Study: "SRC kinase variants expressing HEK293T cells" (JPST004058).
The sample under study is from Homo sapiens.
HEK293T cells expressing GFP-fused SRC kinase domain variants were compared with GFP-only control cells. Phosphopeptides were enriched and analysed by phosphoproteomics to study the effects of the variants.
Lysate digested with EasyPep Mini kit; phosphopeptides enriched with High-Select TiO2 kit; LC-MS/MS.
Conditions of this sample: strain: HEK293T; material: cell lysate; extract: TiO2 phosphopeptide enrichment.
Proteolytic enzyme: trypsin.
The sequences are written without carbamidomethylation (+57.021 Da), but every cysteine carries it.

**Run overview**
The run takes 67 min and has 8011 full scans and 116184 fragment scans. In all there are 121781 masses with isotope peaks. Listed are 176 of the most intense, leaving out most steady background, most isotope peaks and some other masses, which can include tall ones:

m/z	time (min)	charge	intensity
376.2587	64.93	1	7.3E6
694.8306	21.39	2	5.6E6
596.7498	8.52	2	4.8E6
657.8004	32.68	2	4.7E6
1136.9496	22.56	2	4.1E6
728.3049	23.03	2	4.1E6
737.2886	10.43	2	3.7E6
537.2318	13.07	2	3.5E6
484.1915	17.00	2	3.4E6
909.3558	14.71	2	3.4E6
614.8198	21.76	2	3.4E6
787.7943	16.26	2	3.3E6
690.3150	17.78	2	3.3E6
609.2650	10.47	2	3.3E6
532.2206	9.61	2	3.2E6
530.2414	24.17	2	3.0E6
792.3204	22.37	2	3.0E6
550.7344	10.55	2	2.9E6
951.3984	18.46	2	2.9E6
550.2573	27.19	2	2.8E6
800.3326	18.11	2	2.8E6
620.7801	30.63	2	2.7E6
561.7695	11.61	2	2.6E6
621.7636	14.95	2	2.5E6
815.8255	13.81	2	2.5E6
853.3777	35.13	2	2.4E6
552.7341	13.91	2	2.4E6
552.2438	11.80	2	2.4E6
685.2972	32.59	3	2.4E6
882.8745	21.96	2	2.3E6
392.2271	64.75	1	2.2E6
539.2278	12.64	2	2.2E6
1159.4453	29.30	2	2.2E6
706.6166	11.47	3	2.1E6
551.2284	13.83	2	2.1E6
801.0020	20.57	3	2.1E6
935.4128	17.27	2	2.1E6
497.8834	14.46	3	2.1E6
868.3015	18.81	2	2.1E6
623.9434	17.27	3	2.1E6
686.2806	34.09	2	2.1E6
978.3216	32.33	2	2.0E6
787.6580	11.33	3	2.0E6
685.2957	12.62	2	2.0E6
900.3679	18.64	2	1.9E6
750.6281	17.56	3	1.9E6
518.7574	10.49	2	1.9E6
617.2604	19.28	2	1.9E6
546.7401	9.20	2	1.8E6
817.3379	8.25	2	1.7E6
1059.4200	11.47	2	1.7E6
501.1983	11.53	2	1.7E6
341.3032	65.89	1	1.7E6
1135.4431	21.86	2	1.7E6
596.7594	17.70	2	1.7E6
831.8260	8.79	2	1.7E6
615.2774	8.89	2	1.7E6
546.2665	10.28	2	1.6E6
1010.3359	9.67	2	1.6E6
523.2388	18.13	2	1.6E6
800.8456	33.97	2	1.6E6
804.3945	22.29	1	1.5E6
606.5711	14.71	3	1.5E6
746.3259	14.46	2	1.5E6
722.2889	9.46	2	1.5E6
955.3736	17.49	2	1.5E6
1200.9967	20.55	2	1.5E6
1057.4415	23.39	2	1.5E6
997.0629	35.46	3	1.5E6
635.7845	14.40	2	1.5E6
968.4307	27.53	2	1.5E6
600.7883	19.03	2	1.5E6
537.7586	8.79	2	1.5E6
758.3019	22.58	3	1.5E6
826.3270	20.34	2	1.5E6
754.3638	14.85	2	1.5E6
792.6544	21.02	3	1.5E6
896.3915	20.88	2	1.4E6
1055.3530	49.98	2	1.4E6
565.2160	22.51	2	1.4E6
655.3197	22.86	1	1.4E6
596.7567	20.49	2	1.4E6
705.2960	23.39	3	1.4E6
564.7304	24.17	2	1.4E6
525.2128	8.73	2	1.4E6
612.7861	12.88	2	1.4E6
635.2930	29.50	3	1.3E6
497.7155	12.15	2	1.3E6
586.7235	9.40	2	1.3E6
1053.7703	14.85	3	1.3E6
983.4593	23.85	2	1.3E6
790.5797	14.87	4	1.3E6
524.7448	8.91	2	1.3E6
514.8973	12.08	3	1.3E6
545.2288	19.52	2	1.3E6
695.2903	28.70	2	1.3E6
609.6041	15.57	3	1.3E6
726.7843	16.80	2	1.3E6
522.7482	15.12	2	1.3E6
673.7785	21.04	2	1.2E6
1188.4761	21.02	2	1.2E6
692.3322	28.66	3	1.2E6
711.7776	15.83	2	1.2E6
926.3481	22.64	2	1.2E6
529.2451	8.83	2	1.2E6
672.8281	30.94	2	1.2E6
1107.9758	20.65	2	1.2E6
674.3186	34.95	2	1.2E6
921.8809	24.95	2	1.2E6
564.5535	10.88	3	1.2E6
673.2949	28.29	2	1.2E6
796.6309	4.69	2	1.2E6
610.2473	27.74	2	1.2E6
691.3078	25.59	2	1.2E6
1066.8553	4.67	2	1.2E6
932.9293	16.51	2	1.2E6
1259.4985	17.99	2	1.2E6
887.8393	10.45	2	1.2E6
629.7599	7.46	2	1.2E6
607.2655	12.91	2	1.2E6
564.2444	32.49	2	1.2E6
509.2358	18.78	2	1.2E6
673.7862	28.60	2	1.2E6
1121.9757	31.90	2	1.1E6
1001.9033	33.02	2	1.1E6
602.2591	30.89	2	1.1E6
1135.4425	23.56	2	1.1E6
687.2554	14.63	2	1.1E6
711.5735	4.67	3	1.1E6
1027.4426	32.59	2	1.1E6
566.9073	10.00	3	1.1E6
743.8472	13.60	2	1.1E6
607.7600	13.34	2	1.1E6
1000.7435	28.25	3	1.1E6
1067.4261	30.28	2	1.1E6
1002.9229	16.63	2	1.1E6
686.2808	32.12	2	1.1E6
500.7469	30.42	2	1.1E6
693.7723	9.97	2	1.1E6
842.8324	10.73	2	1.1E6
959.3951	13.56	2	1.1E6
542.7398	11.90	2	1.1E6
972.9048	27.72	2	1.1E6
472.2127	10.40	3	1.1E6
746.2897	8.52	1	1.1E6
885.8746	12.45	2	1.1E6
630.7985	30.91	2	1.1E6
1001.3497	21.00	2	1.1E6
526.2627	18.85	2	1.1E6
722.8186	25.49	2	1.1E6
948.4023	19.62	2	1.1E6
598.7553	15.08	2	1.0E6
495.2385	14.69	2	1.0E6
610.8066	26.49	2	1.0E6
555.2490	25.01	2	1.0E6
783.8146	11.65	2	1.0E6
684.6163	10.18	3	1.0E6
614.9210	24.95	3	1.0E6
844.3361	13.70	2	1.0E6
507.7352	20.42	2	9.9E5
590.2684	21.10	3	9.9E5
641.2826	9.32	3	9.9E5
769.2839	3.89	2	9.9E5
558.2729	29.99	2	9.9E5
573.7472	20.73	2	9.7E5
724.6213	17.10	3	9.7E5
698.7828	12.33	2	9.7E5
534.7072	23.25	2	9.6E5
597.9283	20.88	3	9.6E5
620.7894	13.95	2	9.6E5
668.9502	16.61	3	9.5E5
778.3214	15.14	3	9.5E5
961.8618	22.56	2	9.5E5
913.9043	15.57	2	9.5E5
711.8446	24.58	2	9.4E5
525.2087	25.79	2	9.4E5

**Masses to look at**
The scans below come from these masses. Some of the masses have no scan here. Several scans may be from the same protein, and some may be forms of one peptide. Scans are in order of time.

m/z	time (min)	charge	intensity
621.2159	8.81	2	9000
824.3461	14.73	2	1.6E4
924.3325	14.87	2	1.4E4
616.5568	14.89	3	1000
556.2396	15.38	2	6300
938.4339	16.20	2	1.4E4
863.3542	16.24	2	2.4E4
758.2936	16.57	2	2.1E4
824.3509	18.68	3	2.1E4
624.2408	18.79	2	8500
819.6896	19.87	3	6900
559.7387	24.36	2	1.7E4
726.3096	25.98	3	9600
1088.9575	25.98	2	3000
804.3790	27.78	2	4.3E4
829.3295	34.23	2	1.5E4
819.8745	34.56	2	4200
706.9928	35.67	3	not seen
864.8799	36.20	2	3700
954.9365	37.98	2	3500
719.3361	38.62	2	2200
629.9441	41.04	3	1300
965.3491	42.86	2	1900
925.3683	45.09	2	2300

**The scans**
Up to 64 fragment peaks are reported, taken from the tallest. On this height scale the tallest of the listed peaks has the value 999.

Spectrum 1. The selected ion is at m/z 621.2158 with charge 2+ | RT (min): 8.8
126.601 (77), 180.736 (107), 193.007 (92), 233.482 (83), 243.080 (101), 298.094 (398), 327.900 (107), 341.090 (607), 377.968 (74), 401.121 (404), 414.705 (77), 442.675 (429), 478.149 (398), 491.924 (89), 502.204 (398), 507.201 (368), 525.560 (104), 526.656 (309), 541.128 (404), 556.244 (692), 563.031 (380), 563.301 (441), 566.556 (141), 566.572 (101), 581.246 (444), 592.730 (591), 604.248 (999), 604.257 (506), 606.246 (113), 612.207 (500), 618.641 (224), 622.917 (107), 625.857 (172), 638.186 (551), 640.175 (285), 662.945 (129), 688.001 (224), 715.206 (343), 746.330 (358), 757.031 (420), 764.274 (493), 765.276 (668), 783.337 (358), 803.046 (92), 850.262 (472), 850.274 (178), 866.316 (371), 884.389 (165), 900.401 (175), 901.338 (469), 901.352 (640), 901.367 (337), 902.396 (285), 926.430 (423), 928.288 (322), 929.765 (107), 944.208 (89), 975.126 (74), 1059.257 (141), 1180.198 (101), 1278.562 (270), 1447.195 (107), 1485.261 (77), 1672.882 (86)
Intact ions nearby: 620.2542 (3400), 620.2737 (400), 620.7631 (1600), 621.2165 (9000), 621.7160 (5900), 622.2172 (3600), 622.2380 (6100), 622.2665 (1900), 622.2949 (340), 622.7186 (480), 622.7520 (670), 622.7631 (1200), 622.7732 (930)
Peptide matches:
1) PY[+79.9663]HCPDCGR | secure
Peak identities: {"341.090": "b2+", "478.149": "b3+", "507.201": "y4+", "541.128": "int Y[+79.9663]HC", "604.248": "y5+", "612.207": "precursor-H2O++", "638.186": "b4+", "764.274": "y6+", "850.262": "b6+", "901.338": "y7+"}

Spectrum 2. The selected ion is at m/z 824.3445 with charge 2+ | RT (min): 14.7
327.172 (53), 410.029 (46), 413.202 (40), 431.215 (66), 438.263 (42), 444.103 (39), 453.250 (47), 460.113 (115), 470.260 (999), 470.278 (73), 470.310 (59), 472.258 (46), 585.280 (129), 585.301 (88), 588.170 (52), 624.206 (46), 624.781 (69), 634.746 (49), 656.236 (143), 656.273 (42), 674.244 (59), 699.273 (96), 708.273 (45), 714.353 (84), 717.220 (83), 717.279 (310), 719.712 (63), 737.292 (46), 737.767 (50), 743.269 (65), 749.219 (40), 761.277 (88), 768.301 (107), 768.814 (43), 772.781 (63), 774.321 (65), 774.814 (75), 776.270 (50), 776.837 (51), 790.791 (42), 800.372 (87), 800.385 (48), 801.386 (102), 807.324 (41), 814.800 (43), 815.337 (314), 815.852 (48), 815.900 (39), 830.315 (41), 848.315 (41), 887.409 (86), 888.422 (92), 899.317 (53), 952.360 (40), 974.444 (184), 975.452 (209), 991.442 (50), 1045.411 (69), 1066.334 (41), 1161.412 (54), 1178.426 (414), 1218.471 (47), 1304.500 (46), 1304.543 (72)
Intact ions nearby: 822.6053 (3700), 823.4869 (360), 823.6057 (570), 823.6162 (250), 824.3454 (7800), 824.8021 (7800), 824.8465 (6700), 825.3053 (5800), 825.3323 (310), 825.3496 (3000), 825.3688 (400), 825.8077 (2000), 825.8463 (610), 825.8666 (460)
Peptide matches:
1) LTESY[+79.9663]SSSQDPPEK | secure
Peak identities: {"413.202": "b4-H2O+", "431.215": "b4+", "460.113": "int ESY[+79.9663]", "470.260": "y4+", "585.280": "y5+", "656.236": "b5-H2O+", "674.244": "b5+", "708.273": "y12-H2O++", "717.279": "y12++", "743.269": "b6-H2O+", "761.277": "b6+", "800.372": "y7+", "815.337": "precursor-H2O++", "848.315": "b7+", "887.409": "y8+", "974.444": "y9+", "975.452": "y9+ isotope", "1161.412": "b10-NH3+", "1178.426": "b10+", "1304.500": "y11+"}

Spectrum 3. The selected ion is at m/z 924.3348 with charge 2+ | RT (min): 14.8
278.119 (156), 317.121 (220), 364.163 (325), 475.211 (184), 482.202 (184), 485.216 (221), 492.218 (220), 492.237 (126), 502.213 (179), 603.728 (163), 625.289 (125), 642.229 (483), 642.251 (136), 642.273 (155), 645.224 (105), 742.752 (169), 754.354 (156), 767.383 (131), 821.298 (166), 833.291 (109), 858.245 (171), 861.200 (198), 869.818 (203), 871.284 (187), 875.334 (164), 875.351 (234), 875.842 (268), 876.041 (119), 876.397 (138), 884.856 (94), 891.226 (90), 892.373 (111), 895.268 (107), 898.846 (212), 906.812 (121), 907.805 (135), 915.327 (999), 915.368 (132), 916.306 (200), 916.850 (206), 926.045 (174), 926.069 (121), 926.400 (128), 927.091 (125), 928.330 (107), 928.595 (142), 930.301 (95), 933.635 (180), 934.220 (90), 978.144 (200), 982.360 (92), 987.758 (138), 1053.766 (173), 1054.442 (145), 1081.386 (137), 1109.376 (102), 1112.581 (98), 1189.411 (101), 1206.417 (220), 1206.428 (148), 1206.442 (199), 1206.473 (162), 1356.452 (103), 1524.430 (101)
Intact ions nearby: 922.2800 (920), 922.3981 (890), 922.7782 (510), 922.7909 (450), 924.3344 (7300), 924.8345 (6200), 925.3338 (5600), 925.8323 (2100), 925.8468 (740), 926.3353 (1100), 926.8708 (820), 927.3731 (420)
Peptide matches:
1) AHSGECPY[+79.9663]VCDQCGK | probable
Peak identities: {"364.163": "y3+", "482.202": "b5+", "492.218": "y4+", "603.728": "y9++", "642.229": "b6+", "742.752": "b12++", "875.351": "precursor-H3PO4++", "915.327": "precursor-H2O++", "1081.386": "b9+", "1109.376": "y8+", "1189.411": "y9-NH3+", "1206.428": "y9+", "1356.452": "b11+"}

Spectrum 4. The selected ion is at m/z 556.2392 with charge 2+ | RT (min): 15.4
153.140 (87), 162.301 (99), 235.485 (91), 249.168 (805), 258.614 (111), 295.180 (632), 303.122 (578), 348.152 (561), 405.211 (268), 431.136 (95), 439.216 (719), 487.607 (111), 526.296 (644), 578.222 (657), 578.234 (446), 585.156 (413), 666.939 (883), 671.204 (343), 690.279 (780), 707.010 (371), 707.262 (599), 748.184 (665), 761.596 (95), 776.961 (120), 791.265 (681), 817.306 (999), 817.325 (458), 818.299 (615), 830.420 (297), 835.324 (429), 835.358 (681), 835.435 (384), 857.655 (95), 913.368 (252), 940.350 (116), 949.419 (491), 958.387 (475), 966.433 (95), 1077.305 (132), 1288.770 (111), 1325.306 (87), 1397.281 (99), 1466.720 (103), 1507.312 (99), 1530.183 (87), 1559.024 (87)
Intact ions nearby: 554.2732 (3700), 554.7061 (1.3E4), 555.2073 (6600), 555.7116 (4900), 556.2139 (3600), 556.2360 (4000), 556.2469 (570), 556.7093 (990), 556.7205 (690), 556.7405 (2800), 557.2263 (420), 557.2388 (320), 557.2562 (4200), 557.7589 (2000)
Peptide matches:
1) YLQETY[+79.9663]SK | probable
Peak identities: {"405.211": "b3+", "578.222": "y4+", "707.262": "y5+", "817.306": "y6-H2O+", "818.299": "y6-NH3+", "835.324": "y6+"}

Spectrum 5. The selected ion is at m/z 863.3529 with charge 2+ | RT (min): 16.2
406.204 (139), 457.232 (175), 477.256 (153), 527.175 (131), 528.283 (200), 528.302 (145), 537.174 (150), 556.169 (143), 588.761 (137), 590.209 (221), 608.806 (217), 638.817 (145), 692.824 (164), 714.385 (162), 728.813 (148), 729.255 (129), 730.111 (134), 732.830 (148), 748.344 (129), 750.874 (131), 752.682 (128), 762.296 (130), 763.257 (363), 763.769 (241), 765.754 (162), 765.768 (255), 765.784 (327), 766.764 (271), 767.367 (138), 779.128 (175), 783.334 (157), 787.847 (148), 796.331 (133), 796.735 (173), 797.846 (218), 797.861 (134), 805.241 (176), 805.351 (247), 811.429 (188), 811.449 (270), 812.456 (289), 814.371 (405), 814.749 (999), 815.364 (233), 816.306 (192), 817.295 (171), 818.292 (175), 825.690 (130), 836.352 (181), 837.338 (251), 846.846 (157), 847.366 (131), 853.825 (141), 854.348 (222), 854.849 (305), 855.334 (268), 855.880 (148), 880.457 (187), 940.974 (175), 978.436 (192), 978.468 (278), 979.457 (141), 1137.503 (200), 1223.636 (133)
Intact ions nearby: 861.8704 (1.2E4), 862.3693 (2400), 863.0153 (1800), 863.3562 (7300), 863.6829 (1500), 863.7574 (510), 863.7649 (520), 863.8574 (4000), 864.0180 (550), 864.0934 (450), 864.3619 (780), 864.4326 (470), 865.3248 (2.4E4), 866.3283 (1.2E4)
Peptide matches:
1) QDDGSSSAS[+79.9663]PSVQGAPR | probable
Peak identities: {"528.283": "y5+", "590.209": "b6+", "692.824": "y15-H3PO4++", "714.385": "y7+", "811.449": "y8+", "814.371": "precursor-H3PO4++", "817.295": "b9-H3PO4+", "818.292": "b9-H3PO4+ isotope", "854.348": "precursor-H2O++", "854.849": "precursor-NH3++", "880.457": "y9-H3PO4+", "978.436": "y9+"}

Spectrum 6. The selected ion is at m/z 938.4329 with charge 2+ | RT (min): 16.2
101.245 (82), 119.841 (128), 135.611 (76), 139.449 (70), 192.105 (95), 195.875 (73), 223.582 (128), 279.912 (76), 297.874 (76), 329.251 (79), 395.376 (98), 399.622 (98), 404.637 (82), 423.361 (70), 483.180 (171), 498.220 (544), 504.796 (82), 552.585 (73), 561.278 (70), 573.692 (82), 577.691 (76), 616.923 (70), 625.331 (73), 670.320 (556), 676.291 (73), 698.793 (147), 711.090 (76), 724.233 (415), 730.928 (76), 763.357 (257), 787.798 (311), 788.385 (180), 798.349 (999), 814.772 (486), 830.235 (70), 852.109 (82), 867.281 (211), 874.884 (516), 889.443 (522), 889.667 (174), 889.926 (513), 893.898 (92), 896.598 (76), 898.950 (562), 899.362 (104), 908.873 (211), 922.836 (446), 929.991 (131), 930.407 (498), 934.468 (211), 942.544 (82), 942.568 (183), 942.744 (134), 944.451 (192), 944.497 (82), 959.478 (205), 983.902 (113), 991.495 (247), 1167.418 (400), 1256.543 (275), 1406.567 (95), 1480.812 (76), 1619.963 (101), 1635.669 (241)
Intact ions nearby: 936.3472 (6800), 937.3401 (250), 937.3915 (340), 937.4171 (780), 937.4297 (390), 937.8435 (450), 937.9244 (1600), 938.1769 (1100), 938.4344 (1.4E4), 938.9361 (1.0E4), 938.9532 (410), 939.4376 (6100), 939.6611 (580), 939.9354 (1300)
Peptide matches:
1) PDGPGMTAASGKLY[+79.9663]QFR | uncertain
2) LWRDGGVQACFSRS[+79.9663]R picked at isotope +1 | outside chance
Different peptides fit this precursor.
Peak identities (best match): {"798.349": "b9+", "889.443": "precursor-H3PO4++", "934.468": "y6+", "991.495": "y7+"}

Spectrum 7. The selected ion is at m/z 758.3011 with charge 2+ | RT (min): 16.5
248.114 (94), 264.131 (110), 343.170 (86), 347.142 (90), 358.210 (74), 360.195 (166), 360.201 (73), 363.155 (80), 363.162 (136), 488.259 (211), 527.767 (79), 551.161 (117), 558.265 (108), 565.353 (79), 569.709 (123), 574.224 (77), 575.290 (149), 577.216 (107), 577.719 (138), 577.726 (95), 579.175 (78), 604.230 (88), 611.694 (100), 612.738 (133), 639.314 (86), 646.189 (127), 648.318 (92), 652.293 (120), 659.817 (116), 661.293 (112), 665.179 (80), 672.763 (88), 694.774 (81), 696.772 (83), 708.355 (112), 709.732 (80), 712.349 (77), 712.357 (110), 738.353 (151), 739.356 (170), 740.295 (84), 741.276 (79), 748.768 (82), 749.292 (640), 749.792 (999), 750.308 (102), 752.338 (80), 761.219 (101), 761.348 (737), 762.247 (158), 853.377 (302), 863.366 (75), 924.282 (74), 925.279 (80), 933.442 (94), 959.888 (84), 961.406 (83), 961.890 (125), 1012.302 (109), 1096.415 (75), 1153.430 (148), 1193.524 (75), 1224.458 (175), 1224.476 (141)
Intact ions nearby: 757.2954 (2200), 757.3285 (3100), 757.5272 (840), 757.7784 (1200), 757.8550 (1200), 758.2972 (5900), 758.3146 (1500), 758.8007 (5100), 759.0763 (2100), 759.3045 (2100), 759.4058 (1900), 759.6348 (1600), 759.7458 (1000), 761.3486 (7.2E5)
Peptide matches:
1) QYAGY[+79.9663]DYSQQGR | secure
Peak identities: {"264.131": "a2+", "343.170": "y3-NH3+", "360.201": "y3+", "363.162": "b3+", "488.259": "y4+", "558.265": "y5-NH3+", "575.290": "y5+", "577.216": "y9++", "577.719": "y9++ isotope", "604.230": "y10-NH3++", "612.738": "y10++", "646.189": "b5-NH3+", "738.353": "y6+", "749.292": "precursor-H2O++", "749.792": "precursor-NH3++", "761.219": "b6-NH3+", "853.377": "y7+", "924.282": "b7-NH3+", "925.279": "b7-NH3+ isotope", "1096.415": "y8+", "1153.430": "y9+", "1224.476": "y10+"}

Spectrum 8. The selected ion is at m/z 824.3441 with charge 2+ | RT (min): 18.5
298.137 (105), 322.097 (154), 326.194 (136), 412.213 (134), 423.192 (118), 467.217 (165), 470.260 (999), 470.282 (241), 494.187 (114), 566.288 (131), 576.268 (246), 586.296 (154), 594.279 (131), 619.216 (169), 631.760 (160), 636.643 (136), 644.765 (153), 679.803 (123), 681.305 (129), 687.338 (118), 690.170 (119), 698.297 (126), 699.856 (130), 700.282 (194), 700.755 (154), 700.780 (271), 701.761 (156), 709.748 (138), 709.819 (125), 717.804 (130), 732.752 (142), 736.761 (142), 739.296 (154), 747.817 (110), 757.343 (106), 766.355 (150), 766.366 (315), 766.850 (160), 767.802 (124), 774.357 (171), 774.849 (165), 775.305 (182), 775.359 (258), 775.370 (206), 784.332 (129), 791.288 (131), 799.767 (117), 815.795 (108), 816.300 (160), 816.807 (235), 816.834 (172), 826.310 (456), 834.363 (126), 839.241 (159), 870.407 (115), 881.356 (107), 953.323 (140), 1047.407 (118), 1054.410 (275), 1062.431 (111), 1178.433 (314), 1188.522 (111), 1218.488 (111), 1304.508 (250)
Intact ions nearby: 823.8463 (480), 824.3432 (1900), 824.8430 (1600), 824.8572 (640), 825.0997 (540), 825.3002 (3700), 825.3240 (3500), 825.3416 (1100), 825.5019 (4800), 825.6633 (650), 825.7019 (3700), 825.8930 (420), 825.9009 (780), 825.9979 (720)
Peptide matches:
1) LTESYSSS[+79.9663]QDPPEK | outside chance
2) LTESYSS[+79.9663]SQDPPEK | outside chance
3) LTESYS[+79.9663]SSQDPPEK | outside chance
Too few site-determining ions to place the modification firmly.
Peak identities (best match): {"470.260": "y4+", "576.268": "b5-H2O+", "594.279": "b5+", "681.305": "b6+", "767.802": "y13++", "775.359": "precursor-H3PO4++", "1054.410": "y9+", "1178.433": "b10+", "1304.508": "y11+"}

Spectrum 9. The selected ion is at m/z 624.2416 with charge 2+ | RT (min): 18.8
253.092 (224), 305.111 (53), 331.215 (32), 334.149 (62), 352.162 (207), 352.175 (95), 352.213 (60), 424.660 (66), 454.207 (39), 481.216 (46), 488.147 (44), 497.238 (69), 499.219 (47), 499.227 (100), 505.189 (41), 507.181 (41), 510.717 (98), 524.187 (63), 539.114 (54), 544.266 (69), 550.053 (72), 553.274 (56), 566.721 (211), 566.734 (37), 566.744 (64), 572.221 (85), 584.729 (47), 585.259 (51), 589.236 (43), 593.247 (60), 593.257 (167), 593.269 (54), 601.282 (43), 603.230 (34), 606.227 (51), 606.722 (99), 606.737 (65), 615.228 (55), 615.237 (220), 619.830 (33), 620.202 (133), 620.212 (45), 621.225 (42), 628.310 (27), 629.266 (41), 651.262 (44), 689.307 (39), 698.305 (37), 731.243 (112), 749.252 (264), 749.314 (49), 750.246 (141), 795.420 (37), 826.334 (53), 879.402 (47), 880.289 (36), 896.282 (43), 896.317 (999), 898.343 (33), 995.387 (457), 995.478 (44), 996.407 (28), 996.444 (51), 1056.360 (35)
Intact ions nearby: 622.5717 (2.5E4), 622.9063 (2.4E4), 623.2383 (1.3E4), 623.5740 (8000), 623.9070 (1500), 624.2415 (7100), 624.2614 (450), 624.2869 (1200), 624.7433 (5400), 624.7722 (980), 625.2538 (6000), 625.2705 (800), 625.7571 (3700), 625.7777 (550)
Peptide matches:
1) DHVFEDSY[+79.9663]R | secure
Peak identities: {"253.092": "b2+", "334.149": "b3-H2O+", "352.162": "b3+", "481.216": "b4-H2O+", "488.147": "y3-NH3+", "499.227": "b4+", "505.189": "y3+", "566.721": "y8++", "615.237": "precursor-H2O++", "620.212": "y4+", "731.243": "y5-H2O+", "749.252": "y5+", "896.317": "y6+", "995.387": "y7+"}

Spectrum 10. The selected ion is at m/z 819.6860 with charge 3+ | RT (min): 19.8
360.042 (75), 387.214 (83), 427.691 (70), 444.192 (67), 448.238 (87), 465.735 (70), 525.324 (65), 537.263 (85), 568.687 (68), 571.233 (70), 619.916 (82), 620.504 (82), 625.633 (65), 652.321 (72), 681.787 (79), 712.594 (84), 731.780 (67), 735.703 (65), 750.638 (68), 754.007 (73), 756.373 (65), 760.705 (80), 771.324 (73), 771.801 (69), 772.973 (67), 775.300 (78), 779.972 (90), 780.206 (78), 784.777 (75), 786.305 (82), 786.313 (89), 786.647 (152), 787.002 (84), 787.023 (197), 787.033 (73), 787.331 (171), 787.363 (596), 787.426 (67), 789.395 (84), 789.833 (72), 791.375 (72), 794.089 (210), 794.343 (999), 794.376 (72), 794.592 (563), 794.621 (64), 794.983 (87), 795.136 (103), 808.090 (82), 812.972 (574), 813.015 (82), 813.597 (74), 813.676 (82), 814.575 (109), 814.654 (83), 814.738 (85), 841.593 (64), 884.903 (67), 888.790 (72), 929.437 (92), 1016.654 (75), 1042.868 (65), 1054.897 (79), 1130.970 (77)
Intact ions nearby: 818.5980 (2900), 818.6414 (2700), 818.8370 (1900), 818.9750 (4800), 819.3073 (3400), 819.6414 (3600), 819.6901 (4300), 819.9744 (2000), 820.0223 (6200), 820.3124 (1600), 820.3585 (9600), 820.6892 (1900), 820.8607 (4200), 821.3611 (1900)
Peptide matches:
1) VPAQCTVPSHPQST[+79.9663]PVHS[+79.9663]PDR | outside chance
2) VPAQCTVPSHPQS[+79.9663]TPVHS[+79.9663]PDR | outside chance
3) VPAQCTVPS[+79.9663]HPQSTPVHS[+79.9663]PDR | outside chance
Too few site-determining ions to place the modification firmly.
Peak identities (best match): {"444.192": "y7++", "756.373": "b7+", "787.023": "precursor-H3PO4+++", "789.395": "y7-H3PO4+", "813.676": "precursor-H2O+++", "1130.970": "y19++"}

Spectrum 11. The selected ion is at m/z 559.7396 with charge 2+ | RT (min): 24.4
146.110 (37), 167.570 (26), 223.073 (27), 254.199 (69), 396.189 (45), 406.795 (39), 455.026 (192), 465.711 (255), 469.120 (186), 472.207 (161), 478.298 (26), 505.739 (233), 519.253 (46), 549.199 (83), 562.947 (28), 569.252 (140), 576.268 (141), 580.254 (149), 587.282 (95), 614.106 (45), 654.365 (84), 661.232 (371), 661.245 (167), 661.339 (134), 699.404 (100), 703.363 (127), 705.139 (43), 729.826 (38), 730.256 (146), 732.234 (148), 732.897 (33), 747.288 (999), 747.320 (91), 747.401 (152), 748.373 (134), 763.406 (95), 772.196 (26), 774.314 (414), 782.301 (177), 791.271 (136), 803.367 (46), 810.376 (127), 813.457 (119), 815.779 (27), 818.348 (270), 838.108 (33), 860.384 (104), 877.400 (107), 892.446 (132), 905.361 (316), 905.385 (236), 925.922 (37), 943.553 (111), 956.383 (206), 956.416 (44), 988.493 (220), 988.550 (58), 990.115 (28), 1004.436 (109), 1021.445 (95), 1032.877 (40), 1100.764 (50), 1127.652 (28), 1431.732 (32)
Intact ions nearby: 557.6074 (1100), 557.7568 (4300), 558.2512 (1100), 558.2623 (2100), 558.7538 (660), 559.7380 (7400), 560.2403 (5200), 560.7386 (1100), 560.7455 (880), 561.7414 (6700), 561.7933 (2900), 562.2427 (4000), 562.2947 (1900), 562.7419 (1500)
Peptide matches:
1) NVMLENY[+79.9663]R | secure
Peak identities: {"587.282": "b5+", "661.232": "y4+", "774.314": "y5+", "905.361": "y6+", "1004.436": "y7+"}

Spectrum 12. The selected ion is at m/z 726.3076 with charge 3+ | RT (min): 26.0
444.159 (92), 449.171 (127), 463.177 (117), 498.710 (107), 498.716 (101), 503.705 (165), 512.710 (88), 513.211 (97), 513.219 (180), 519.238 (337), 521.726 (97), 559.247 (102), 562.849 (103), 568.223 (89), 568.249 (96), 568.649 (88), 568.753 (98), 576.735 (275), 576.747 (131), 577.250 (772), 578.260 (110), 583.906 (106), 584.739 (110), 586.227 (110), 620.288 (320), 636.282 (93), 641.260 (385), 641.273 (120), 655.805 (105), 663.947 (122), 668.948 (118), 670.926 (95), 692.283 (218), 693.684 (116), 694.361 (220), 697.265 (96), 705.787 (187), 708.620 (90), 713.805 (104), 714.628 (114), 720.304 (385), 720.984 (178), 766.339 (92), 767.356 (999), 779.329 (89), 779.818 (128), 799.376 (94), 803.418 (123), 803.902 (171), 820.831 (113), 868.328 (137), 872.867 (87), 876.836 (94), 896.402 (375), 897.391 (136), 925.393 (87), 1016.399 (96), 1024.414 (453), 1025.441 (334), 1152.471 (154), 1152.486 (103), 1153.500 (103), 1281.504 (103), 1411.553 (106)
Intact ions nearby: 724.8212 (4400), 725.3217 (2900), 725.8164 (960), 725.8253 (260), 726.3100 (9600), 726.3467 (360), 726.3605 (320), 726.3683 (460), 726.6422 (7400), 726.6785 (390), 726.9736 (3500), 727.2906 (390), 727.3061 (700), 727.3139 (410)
Peptide matches:
1) LSETHGY[+79.9663]GVQEEFTEENK | probable
Peak identities: {"463.177": "b8++", "503.705": "b9-H2O++", "512.710": "b9++", "513.211": "b9++ isotope", "513.219": "y8++", "519.238": "y4+", "568.223": "b10-NH3++", "568.249": "y9-H2O++", "568.753": "y9-H2O++ isotope", "576.735": "b10++", "577.250": "y9++", "620.288": "y5+", "641.260": "b11++", "697.265": "b12-NH3++", "705.787": "b12++", "720.304": "precursor-H2O+++", "767.356": "y6+", "779.329": "b13++", "820.831": "b14-H2O++", "868.328": "b7+", "896.402": "y7+", "1024.414": "b9+", "1025.441": "y8+", "1152.471": "b10+", "1153.500": "y9+", "1281.504": "b11+"}

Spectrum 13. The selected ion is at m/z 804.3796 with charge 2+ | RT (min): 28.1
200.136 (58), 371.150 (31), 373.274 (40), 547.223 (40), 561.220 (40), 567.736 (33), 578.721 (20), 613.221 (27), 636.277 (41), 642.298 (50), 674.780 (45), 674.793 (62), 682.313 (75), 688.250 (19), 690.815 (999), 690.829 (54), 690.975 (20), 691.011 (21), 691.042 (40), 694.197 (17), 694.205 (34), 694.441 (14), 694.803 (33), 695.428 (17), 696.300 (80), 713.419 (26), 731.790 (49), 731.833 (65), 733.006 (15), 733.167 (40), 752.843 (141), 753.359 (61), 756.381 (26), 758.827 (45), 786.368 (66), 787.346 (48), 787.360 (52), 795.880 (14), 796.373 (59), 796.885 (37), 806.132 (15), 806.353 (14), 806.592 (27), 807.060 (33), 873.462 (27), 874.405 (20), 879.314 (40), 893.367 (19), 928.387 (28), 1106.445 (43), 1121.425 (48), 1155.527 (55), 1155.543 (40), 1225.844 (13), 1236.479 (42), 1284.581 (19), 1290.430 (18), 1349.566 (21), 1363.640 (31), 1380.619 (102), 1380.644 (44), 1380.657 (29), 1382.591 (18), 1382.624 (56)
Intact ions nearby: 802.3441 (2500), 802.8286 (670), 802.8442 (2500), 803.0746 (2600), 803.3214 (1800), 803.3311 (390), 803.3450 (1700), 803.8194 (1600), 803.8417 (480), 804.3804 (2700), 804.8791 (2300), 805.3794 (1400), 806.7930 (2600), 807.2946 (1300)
Peptide matches:
1) NIPEGSHQY[+79.9663]ELLK | favoured
Peak identities: {"200.136": "a2+", "373.274": "y3+", "636.277": "int PEGSHQ", "642.298": "y10++", "674.780": "b11++", "682.313": "y11-NH3++", "690.815": "y11++", "1106.445": "b9+", "1380.619": "y11+"}

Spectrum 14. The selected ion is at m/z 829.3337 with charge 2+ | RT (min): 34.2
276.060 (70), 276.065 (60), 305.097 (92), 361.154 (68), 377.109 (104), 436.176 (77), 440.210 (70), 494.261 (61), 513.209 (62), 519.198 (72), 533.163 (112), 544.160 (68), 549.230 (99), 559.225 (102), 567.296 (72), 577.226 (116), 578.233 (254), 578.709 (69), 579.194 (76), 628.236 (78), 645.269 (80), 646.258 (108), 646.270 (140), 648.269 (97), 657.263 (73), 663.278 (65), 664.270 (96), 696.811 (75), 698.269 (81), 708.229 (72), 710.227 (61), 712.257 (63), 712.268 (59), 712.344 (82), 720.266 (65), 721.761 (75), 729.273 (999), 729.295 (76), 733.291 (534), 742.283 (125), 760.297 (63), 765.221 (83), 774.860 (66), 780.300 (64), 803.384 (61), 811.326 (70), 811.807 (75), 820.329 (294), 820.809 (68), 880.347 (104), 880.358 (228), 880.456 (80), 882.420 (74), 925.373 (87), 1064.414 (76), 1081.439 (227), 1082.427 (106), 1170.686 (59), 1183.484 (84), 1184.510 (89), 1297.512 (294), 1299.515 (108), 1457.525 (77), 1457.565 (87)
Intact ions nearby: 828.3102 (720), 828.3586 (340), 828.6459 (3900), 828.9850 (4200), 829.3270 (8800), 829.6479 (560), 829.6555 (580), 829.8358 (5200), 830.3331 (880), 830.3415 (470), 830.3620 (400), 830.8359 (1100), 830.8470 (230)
Peptide matches:
1) SICDTSNFSDY[+79.9663]IR | secure
Peak identities: {"276.065": "int CD", "361.154": "b3+", "377.109": "int CDT", "549.230": "a5+", "559.225": "b5-H2O+", "577.226": "b5+", "646.258": "y4+", "664.270": "b6+", "720.266": "y11-H2O++", "729.273": "y11++", "733.291": "y5+", "760.297": "b7-H2O+", "820.329": "precursor-H2O++", "820.809": "precursor-NH3++", "880.358": "y6+", "925.373": "b8+", "1064.414": "y8-NH3+", "1081.439": "y8+", "1297.512": "y10+", "1457.525": "y11+"}

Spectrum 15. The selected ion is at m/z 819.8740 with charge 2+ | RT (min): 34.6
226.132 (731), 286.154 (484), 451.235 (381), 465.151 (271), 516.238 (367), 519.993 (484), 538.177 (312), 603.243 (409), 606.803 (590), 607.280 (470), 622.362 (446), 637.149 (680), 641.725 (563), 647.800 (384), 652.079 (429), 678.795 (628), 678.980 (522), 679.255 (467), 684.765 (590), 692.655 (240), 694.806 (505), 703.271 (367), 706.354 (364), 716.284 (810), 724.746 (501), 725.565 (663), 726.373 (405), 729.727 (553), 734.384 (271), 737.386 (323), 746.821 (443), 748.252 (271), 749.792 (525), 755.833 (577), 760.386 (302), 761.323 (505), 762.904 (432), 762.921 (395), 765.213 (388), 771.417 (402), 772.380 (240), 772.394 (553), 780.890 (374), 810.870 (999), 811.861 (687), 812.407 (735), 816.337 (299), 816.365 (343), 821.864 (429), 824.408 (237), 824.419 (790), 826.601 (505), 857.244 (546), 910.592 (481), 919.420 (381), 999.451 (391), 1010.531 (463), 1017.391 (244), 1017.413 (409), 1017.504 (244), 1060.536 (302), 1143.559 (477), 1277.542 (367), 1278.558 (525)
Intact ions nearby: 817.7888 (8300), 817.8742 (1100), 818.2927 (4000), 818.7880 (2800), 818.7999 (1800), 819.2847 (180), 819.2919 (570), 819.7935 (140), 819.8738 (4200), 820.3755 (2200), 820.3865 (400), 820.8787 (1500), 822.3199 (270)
Peptide matches:
1) KQY[+79.9663]ESVSDLFNTK | probable
2) KQYES[+79.9663]VSDLFNTK | outside chance
Too few site-determining ions to place the modification firmly.
Peak identities (best match): {"622.362": "y5+", "737.386": "y6+", "746.821": "b12++", "755.833": "y12++", "810.870": "precursor-H2O++", "824.419": "y7+", "1010.531": "y9+", "1017.391": "b8+", "1277.542": "b10+"}

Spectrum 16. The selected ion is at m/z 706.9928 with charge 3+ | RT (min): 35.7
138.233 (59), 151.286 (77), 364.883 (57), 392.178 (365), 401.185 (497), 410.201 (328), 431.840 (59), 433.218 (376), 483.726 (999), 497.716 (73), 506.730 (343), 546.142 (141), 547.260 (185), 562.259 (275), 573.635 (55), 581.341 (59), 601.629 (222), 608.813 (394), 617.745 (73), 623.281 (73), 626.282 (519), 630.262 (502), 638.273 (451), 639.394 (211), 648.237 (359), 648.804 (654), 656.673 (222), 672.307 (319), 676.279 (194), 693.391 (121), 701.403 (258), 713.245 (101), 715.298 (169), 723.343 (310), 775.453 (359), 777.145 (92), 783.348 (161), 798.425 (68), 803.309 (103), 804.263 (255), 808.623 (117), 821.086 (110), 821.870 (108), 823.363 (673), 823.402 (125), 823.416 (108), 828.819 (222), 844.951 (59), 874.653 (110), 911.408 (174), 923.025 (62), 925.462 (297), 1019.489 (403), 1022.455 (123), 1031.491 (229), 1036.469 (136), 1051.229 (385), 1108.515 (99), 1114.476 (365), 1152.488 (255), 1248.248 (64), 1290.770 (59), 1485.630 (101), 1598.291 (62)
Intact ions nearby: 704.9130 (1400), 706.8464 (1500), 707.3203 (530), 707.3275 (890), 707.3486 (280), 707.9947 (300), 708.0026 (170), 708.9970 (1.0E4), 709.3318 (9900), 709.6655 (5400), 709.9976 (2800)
Peptide matches:
1) AVQLY[+79.9663]QQTANVFENEER | probable
Peak identities: {"783.348": "b6+", "823.363": "y6+", "911.408": "b7+", "1036.469": "y8+"}

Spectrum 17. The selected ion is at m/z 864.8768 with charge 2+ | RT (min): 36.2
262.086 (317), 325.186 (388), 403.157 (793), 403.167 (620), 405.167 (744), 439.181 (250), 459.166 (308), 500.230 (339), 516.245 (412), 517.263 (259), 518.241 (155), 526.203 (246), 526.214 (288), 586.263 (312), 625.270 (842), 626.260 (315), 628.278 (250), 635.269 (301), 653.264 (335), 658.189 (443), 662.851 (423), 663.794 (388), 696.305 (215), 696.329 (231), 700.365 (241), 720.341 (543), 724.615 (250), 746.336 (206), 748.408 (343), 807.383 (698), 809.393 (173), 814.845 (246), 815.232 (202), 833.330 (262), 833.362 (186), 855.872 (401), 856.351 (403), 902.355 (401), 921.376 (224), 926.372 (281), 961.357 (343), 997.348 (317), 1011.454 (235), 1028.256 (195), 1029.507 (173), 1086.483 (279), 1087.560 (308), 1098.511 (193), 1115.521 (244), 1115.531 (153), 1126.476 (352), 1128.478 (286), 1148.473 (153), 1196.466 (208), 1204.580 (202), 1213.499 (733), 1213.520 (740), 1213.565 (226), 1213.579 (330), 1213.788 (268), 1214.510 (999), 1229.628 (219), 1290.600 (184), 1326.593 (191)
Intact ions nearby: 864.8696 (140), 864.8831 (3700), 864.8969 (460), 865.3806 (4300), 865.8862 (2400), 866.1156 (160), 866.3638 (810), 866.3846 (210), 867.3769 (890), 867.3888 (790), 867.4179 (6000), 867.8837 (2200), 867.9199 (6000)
Peptide matches:
1) CELLSDDSLAVSS[+79.9663]PR | favoured
2) CELLSDDSLAVS[+79.9663]SPR | outside chance
Too few site-determining ions to place the modification firmly.
Peak identities (best match): {"262.086": "a2+", "403.167": "b3+", "516.245": "b4+", "526.203": "y4+", "625.270": "y5+", "663.794": "y12++", "696.305": "y6+", "720.341": "y13++", "809.393": "y7+", "833.330": "b7+", "855.872": "precursor-H2O++", "856.351": "precursor-NH3++", "902.355": "b8-H2O+", "1011.454": "y9+", "1086.483": "b10-H2O+", "1115.531": "y11-H3PO4+", "1126.476": "y10+", "1196.466": "y11-NH3+", "1213.499": "y11+", "1290.600": "b12+", "1326.593": "y12+"}

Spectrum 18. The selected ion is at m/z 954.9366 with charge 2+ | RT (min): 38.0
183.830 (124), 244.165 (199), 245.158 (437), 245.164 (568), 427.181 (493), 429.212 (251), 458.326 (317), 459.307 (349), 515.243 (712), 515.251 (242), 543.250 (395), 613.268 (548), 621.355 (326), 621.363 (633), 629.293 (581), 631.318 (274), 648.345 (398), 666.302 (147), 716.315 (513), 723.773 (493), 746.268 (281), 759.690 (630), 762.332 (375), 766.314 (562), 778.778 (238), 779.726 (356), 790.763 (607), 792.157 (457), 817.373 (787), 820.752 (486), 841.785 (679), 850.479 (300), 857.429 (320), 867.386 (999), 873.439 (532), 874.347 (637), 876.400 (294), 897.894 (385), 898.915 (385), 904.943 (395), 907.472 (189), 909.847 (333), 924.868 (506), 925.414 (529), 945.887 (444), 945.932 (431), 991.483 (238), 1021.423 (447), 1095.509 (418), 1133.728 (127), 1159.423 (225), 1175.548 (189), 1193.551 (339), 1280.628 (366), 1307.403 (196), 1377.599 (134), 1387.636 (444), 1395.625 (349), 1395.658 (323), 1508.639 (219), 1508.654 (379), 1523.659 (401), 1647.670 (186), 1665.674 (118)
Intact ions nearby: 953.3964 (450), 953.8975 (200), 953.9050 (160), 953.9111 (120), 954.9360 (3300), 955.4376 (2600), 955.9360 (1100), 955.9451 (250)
Peptide matches:
1) ASNLENSTY[+79.9663]DLYTIPK | probable
Peak identities: {"244.165": "y2+", "515.243": "b5+", "621.363": "y5+", "629.293": "b6+", "716.315": "b7+", "762.332": "y12++", "817.373": "b8+", "867.386": "y14-NH3++", "945.932": "precursor-H2O++", "1175.548": "y9-H2O+", "1193.551": "y9+", "1377.599": "y11-NH3+", "1523.659": "y12+", "1647.670": "b14-H2O+", "1665.674": "b14+"}

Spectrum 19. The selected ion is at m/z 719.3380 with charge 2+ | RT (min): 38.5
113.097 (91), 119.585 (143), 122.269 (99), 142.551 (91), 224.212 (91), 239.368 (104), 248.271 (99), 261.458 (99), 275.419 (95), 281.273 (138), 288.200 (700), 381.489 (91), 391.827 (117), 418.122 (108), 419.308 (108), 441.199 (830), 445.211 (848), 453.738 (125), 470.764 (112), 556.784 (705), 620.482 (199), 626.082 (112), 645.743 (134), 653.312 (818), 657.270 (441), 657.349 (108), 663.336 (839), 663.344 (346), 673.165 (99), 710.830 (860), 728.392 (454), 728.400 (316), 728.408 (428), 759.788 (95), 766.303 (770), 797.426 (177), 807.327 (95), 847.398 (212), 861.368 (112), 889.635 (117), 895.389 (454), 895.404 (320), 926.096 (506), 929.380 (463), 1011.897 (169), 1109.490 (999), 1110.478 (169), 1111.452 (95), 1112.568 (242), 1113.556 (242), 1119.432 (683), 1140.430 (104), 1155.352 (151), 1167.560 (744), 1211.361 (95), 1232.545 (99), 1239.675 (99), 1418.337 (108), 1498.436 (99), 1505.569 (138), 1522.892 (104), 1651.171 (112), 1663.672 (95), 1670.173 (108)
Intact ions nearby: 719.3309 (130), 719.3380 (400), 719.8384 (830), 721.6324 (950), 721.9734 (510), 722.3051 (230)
Peptide matches:
1) NLTDVS[+79.9663]PDLDIR | secure
Peak identities: {"288.200": "y2+", "441.199": "int PDLD", "556.784": "y10-H3PO4++", "653.312": "y11-H2O++", "728.392": "y6+", "807.327": "b7+", "895.389": "y7+", "1109.490": "y9+"}

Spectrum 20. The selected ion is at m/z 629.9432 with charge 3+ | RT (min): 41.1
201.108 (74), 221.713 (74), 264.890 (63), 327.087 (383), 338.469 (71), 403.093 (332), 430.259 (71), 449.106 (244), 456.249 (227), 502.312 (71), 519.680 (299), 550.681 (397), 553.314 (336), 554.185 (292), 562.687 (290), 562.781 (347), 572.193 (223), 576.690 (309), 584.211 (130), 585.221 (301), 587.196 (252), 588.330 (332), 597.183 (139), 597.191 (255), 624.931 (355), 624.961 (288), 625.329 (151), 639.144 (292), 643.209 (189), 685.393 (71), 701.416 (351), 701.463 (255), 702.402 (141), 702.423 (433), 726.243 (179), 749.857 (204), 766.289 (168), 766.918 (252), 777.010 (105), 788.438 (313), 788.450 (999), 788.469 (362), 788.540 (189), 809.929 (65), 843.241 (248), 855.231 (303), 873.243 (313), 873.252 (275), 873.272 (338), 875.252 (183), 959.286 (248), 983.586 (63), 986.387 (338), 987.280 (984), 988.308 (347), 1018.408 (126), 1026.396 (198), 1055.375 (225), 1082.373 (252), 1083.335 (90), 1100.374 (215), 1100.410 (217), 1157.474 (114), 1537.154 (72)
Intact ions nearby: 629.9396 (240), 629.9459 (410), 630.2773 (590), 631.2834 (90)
Peptide matches:
1) Y[+79.9663]FHDDDNLSLNDLVK | probable
Peak identities: {"550.681": "b8++", "588.330": "y5+", "701.416": "y6+", "788.450": "y7+", "855.231": "b6-H2O+", "873.243": "b6+", "959.286": "a7+", "987.280": "b7+", "1082.373": "b8-H2O+", "1083.335": "b8-NH3+", "1100.374": "b8+"}

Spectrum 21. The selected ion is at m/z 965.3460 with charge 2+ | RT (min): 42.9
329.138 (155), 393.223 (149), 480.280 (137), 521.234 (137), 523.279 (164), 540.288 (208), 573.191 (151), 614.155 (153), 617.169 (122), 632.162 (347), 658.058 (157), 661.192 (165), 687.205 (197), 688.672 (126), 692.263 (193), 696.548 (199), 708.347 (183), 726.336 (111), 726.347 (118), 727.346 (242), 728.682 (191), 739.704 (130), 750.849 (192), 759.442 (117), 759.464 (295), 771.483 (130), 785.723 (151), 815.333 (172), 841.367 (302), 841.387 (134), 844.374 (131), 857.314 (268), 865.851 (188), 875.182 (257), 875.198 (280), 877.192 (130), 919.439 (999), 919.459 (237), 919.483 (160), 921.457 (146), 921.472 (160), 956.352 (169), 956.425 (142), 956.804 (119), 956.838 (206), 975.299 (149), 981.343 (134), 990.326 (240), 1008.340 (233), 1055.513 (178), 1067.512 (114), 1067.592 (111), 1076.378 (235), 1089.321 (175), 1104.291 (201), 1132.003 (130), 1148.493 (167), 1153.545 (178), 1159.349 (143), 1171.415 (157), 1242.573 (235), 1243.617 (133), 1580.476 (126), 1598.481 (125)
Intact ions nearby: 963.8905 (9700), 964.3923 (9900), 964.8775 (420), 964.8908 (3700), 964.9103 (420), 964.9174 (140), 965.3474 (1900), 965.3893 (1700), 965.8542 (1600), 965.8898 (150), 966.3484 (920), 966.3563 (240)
Peptide matches:
1) TDGDY[+79.9663]Y[+79.9663]TLDDMFVSK | probable
Peak identities: {"480.280": "y4+", "573.191": "int Y[+79.9663]TLD", "614.155": "b5-H2O+", "632.162": "b5+", "708.347": "y6-H2O+", "726.347": "y6+", "841.367": "y7+", "857.314": "y13++", "875.182": "b6+", "956.352": "precursor-H2O++", "956.838": "precursor-NH3++", "1055.513": "y9+", "1089.321": "b8+"}

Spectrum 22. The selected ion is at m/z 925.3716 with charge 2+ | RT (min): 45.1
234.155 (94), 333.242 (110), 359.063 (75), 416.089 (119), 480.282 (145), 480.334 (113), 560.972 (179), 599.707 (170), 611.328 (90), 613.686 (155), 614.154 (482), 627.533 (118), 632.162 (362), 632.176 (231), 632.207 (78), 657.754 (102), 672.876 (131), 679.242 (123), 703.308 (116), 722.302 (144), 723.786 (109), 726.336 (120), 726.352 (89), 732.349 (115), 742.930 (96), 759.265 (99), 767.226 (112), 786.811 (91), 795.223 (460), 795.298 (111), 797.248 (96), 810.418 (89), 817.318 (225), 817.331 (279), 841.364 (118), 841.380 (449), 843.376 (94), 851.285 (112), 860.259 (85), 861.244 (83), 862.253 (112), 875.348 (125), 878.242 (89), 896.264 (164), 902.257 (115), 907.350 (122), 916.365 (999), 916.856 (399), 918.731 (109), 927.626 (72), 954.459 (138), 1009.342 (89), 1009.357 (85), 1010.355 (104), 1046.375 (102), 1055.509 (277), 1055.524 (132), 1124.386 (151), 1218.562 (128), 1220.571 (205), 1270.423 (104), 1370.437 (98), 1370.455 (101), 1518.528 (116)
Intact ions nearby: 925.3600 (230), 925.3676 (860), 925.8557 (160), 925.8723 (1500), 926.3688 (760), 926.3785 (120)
Compared with scan 21, the neutral mass is about 79.95 Da lighter. Shared peaks include that scan's b5+, y4+, y6+, y7+ and y9+. Moved by the same mass, divided by the ion's charge: that scan's b6+ to 795.223, b8+ to 1009.357, y13++ to 817.331.
Peptide matches:
1) TDGDY[+79.9663]YTLDDMFVSK | secure
Peak identities: {"359.063": "int DY[+79.9663]", "416.089": "int GDY[+79.9663]", "480.282": "y4+", "611.328": "y5+", "614.154": "b5-H2O+", "632.162": "b5+", "722.302": "y11-H2O++", "726.352": "y6+", "767.226": "a6+", "795.223": "b6+", "817.331": "y13++", "841.380": "y7+", "916.365": "precursor-H2O++", "916.856": "precursor-NH3++", "954.459": "y8+", "1009.357": "b8+", "1010.355": "b8+ isotope", "1055.509": "y9+", "1124.386": "b9+", "1370.455": "b11+"}

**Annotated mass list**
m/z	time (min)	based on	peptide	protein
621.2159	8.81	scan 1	PY[+79.9663]HCPDCGR	ZNF689
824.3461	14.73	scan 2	LTESY[+79.9663]SSSQDPPEK	UBA1
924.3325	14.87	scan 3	AHSGECPY[+79.9663]VCDQCGK	ZNF689
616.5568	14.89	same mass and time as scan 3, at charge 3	AHSGECPY[+79.9663]VCDQCGK	ZNF689
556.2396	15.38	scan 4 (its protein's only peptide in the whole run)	YLQETY[+79.9663]SK	UBE2C (rests on one peptide)
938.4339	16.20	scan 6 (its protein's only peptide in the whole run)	PDGPGMTAASGKLY[+79.9663]QFR (uncertain)	RIPPLY2, if the peptide is right (rests on one peptide)
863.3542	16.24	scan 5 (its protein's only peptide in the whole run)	QDDGSSSAS[+79.9663]PSVQGAPR	WASH6P (rests on one peptide)
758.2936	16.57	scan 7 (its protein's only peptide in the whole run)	QYAGY[+79.9663]DYSQQGR	YIPF5 (rests on one peptide)
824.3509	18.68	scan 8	LTESYSSS[+79.9663]QDPPEK (only a guess)	UBA1, if the peptide is right
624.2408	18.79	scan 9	DHVFEDSY[+79.9663]R	HUWE1
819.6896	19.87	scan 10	VPAQCTVPSHPQST[+79.9663]PVHS[+79.9663]PDR (only a guess)	MCM9, if the peptide is right
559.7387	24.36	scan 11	NVMLENY[+79.9663]R	ZNF724 (or a close relative)
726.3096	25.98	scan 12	LSETHGY[+79.9663]GVQEEFTEENK	SYNE2
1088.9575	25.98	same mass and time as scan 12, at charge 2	LSETHGY[+79.9663]GVQEEFTEENK	SYNE2
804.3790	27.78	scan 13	NIPEGSHQY[+79.9663]ELLK (uncertain)	MOB1A (or a close relative), if the peptide is right
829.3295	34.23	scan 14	SICDTSNFSDY[+79.9663]IR	UBA1
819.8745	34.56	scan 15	KQY[+79.9663]ESVSDLFNTK (site uncertain)	SYNE2
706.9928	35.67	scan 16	AVQLY[+79.9663]QQTANVFENEER	NAPG
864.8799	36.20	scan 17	CELLSDDSLAVSS[+79.9663]PR (site uncertain)	APEH
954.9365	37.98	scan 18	ASNLENSTY[+79.9663]DLYTIPK	COPA
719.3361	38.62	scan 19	NLTDVS[+79.9663]PDLDIR	SYNE2
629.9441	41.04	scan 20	Y[+79.9663]FHDDDNLSLNDLVK	CWF19L2
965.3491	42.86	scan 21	TDGDY[+79.9663]Y[+79.9663]TLDDMFVSK	CWF19L2
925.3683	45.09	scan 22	TDGDY[+79.9663]YTLDDMFVSK	CWF19L2

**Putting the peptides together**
- Scans 1 and 3: 2 peptides of Zinc finger protein 689 (ZNF689, Q96CS4). These scans cover residues 198-212 and 232-240 of its 500 residues.
- Scans 2 and 14: 2 peptides of Ubiquitin-like modifier-activating enzyme 1 (UBA1, P22314). These scans cover residues 276-288 and 614-627 of its 1058 residues. Scan 8 may belong here too.
- Scans 12, 15 and 19: 3 peptides of Nesprin-2 (SYNE2, Q8WXH0). These scans cover residues 836-847, 1410-1427 and 1816-1828 of its 6885 residues.
- Scans 20, 21 and 22: 2 peptides of CWF19-like protein 2 (CWF19L2, Q2TBE0). These scans cover residues 590-604 and 629-643 of its 894 residues.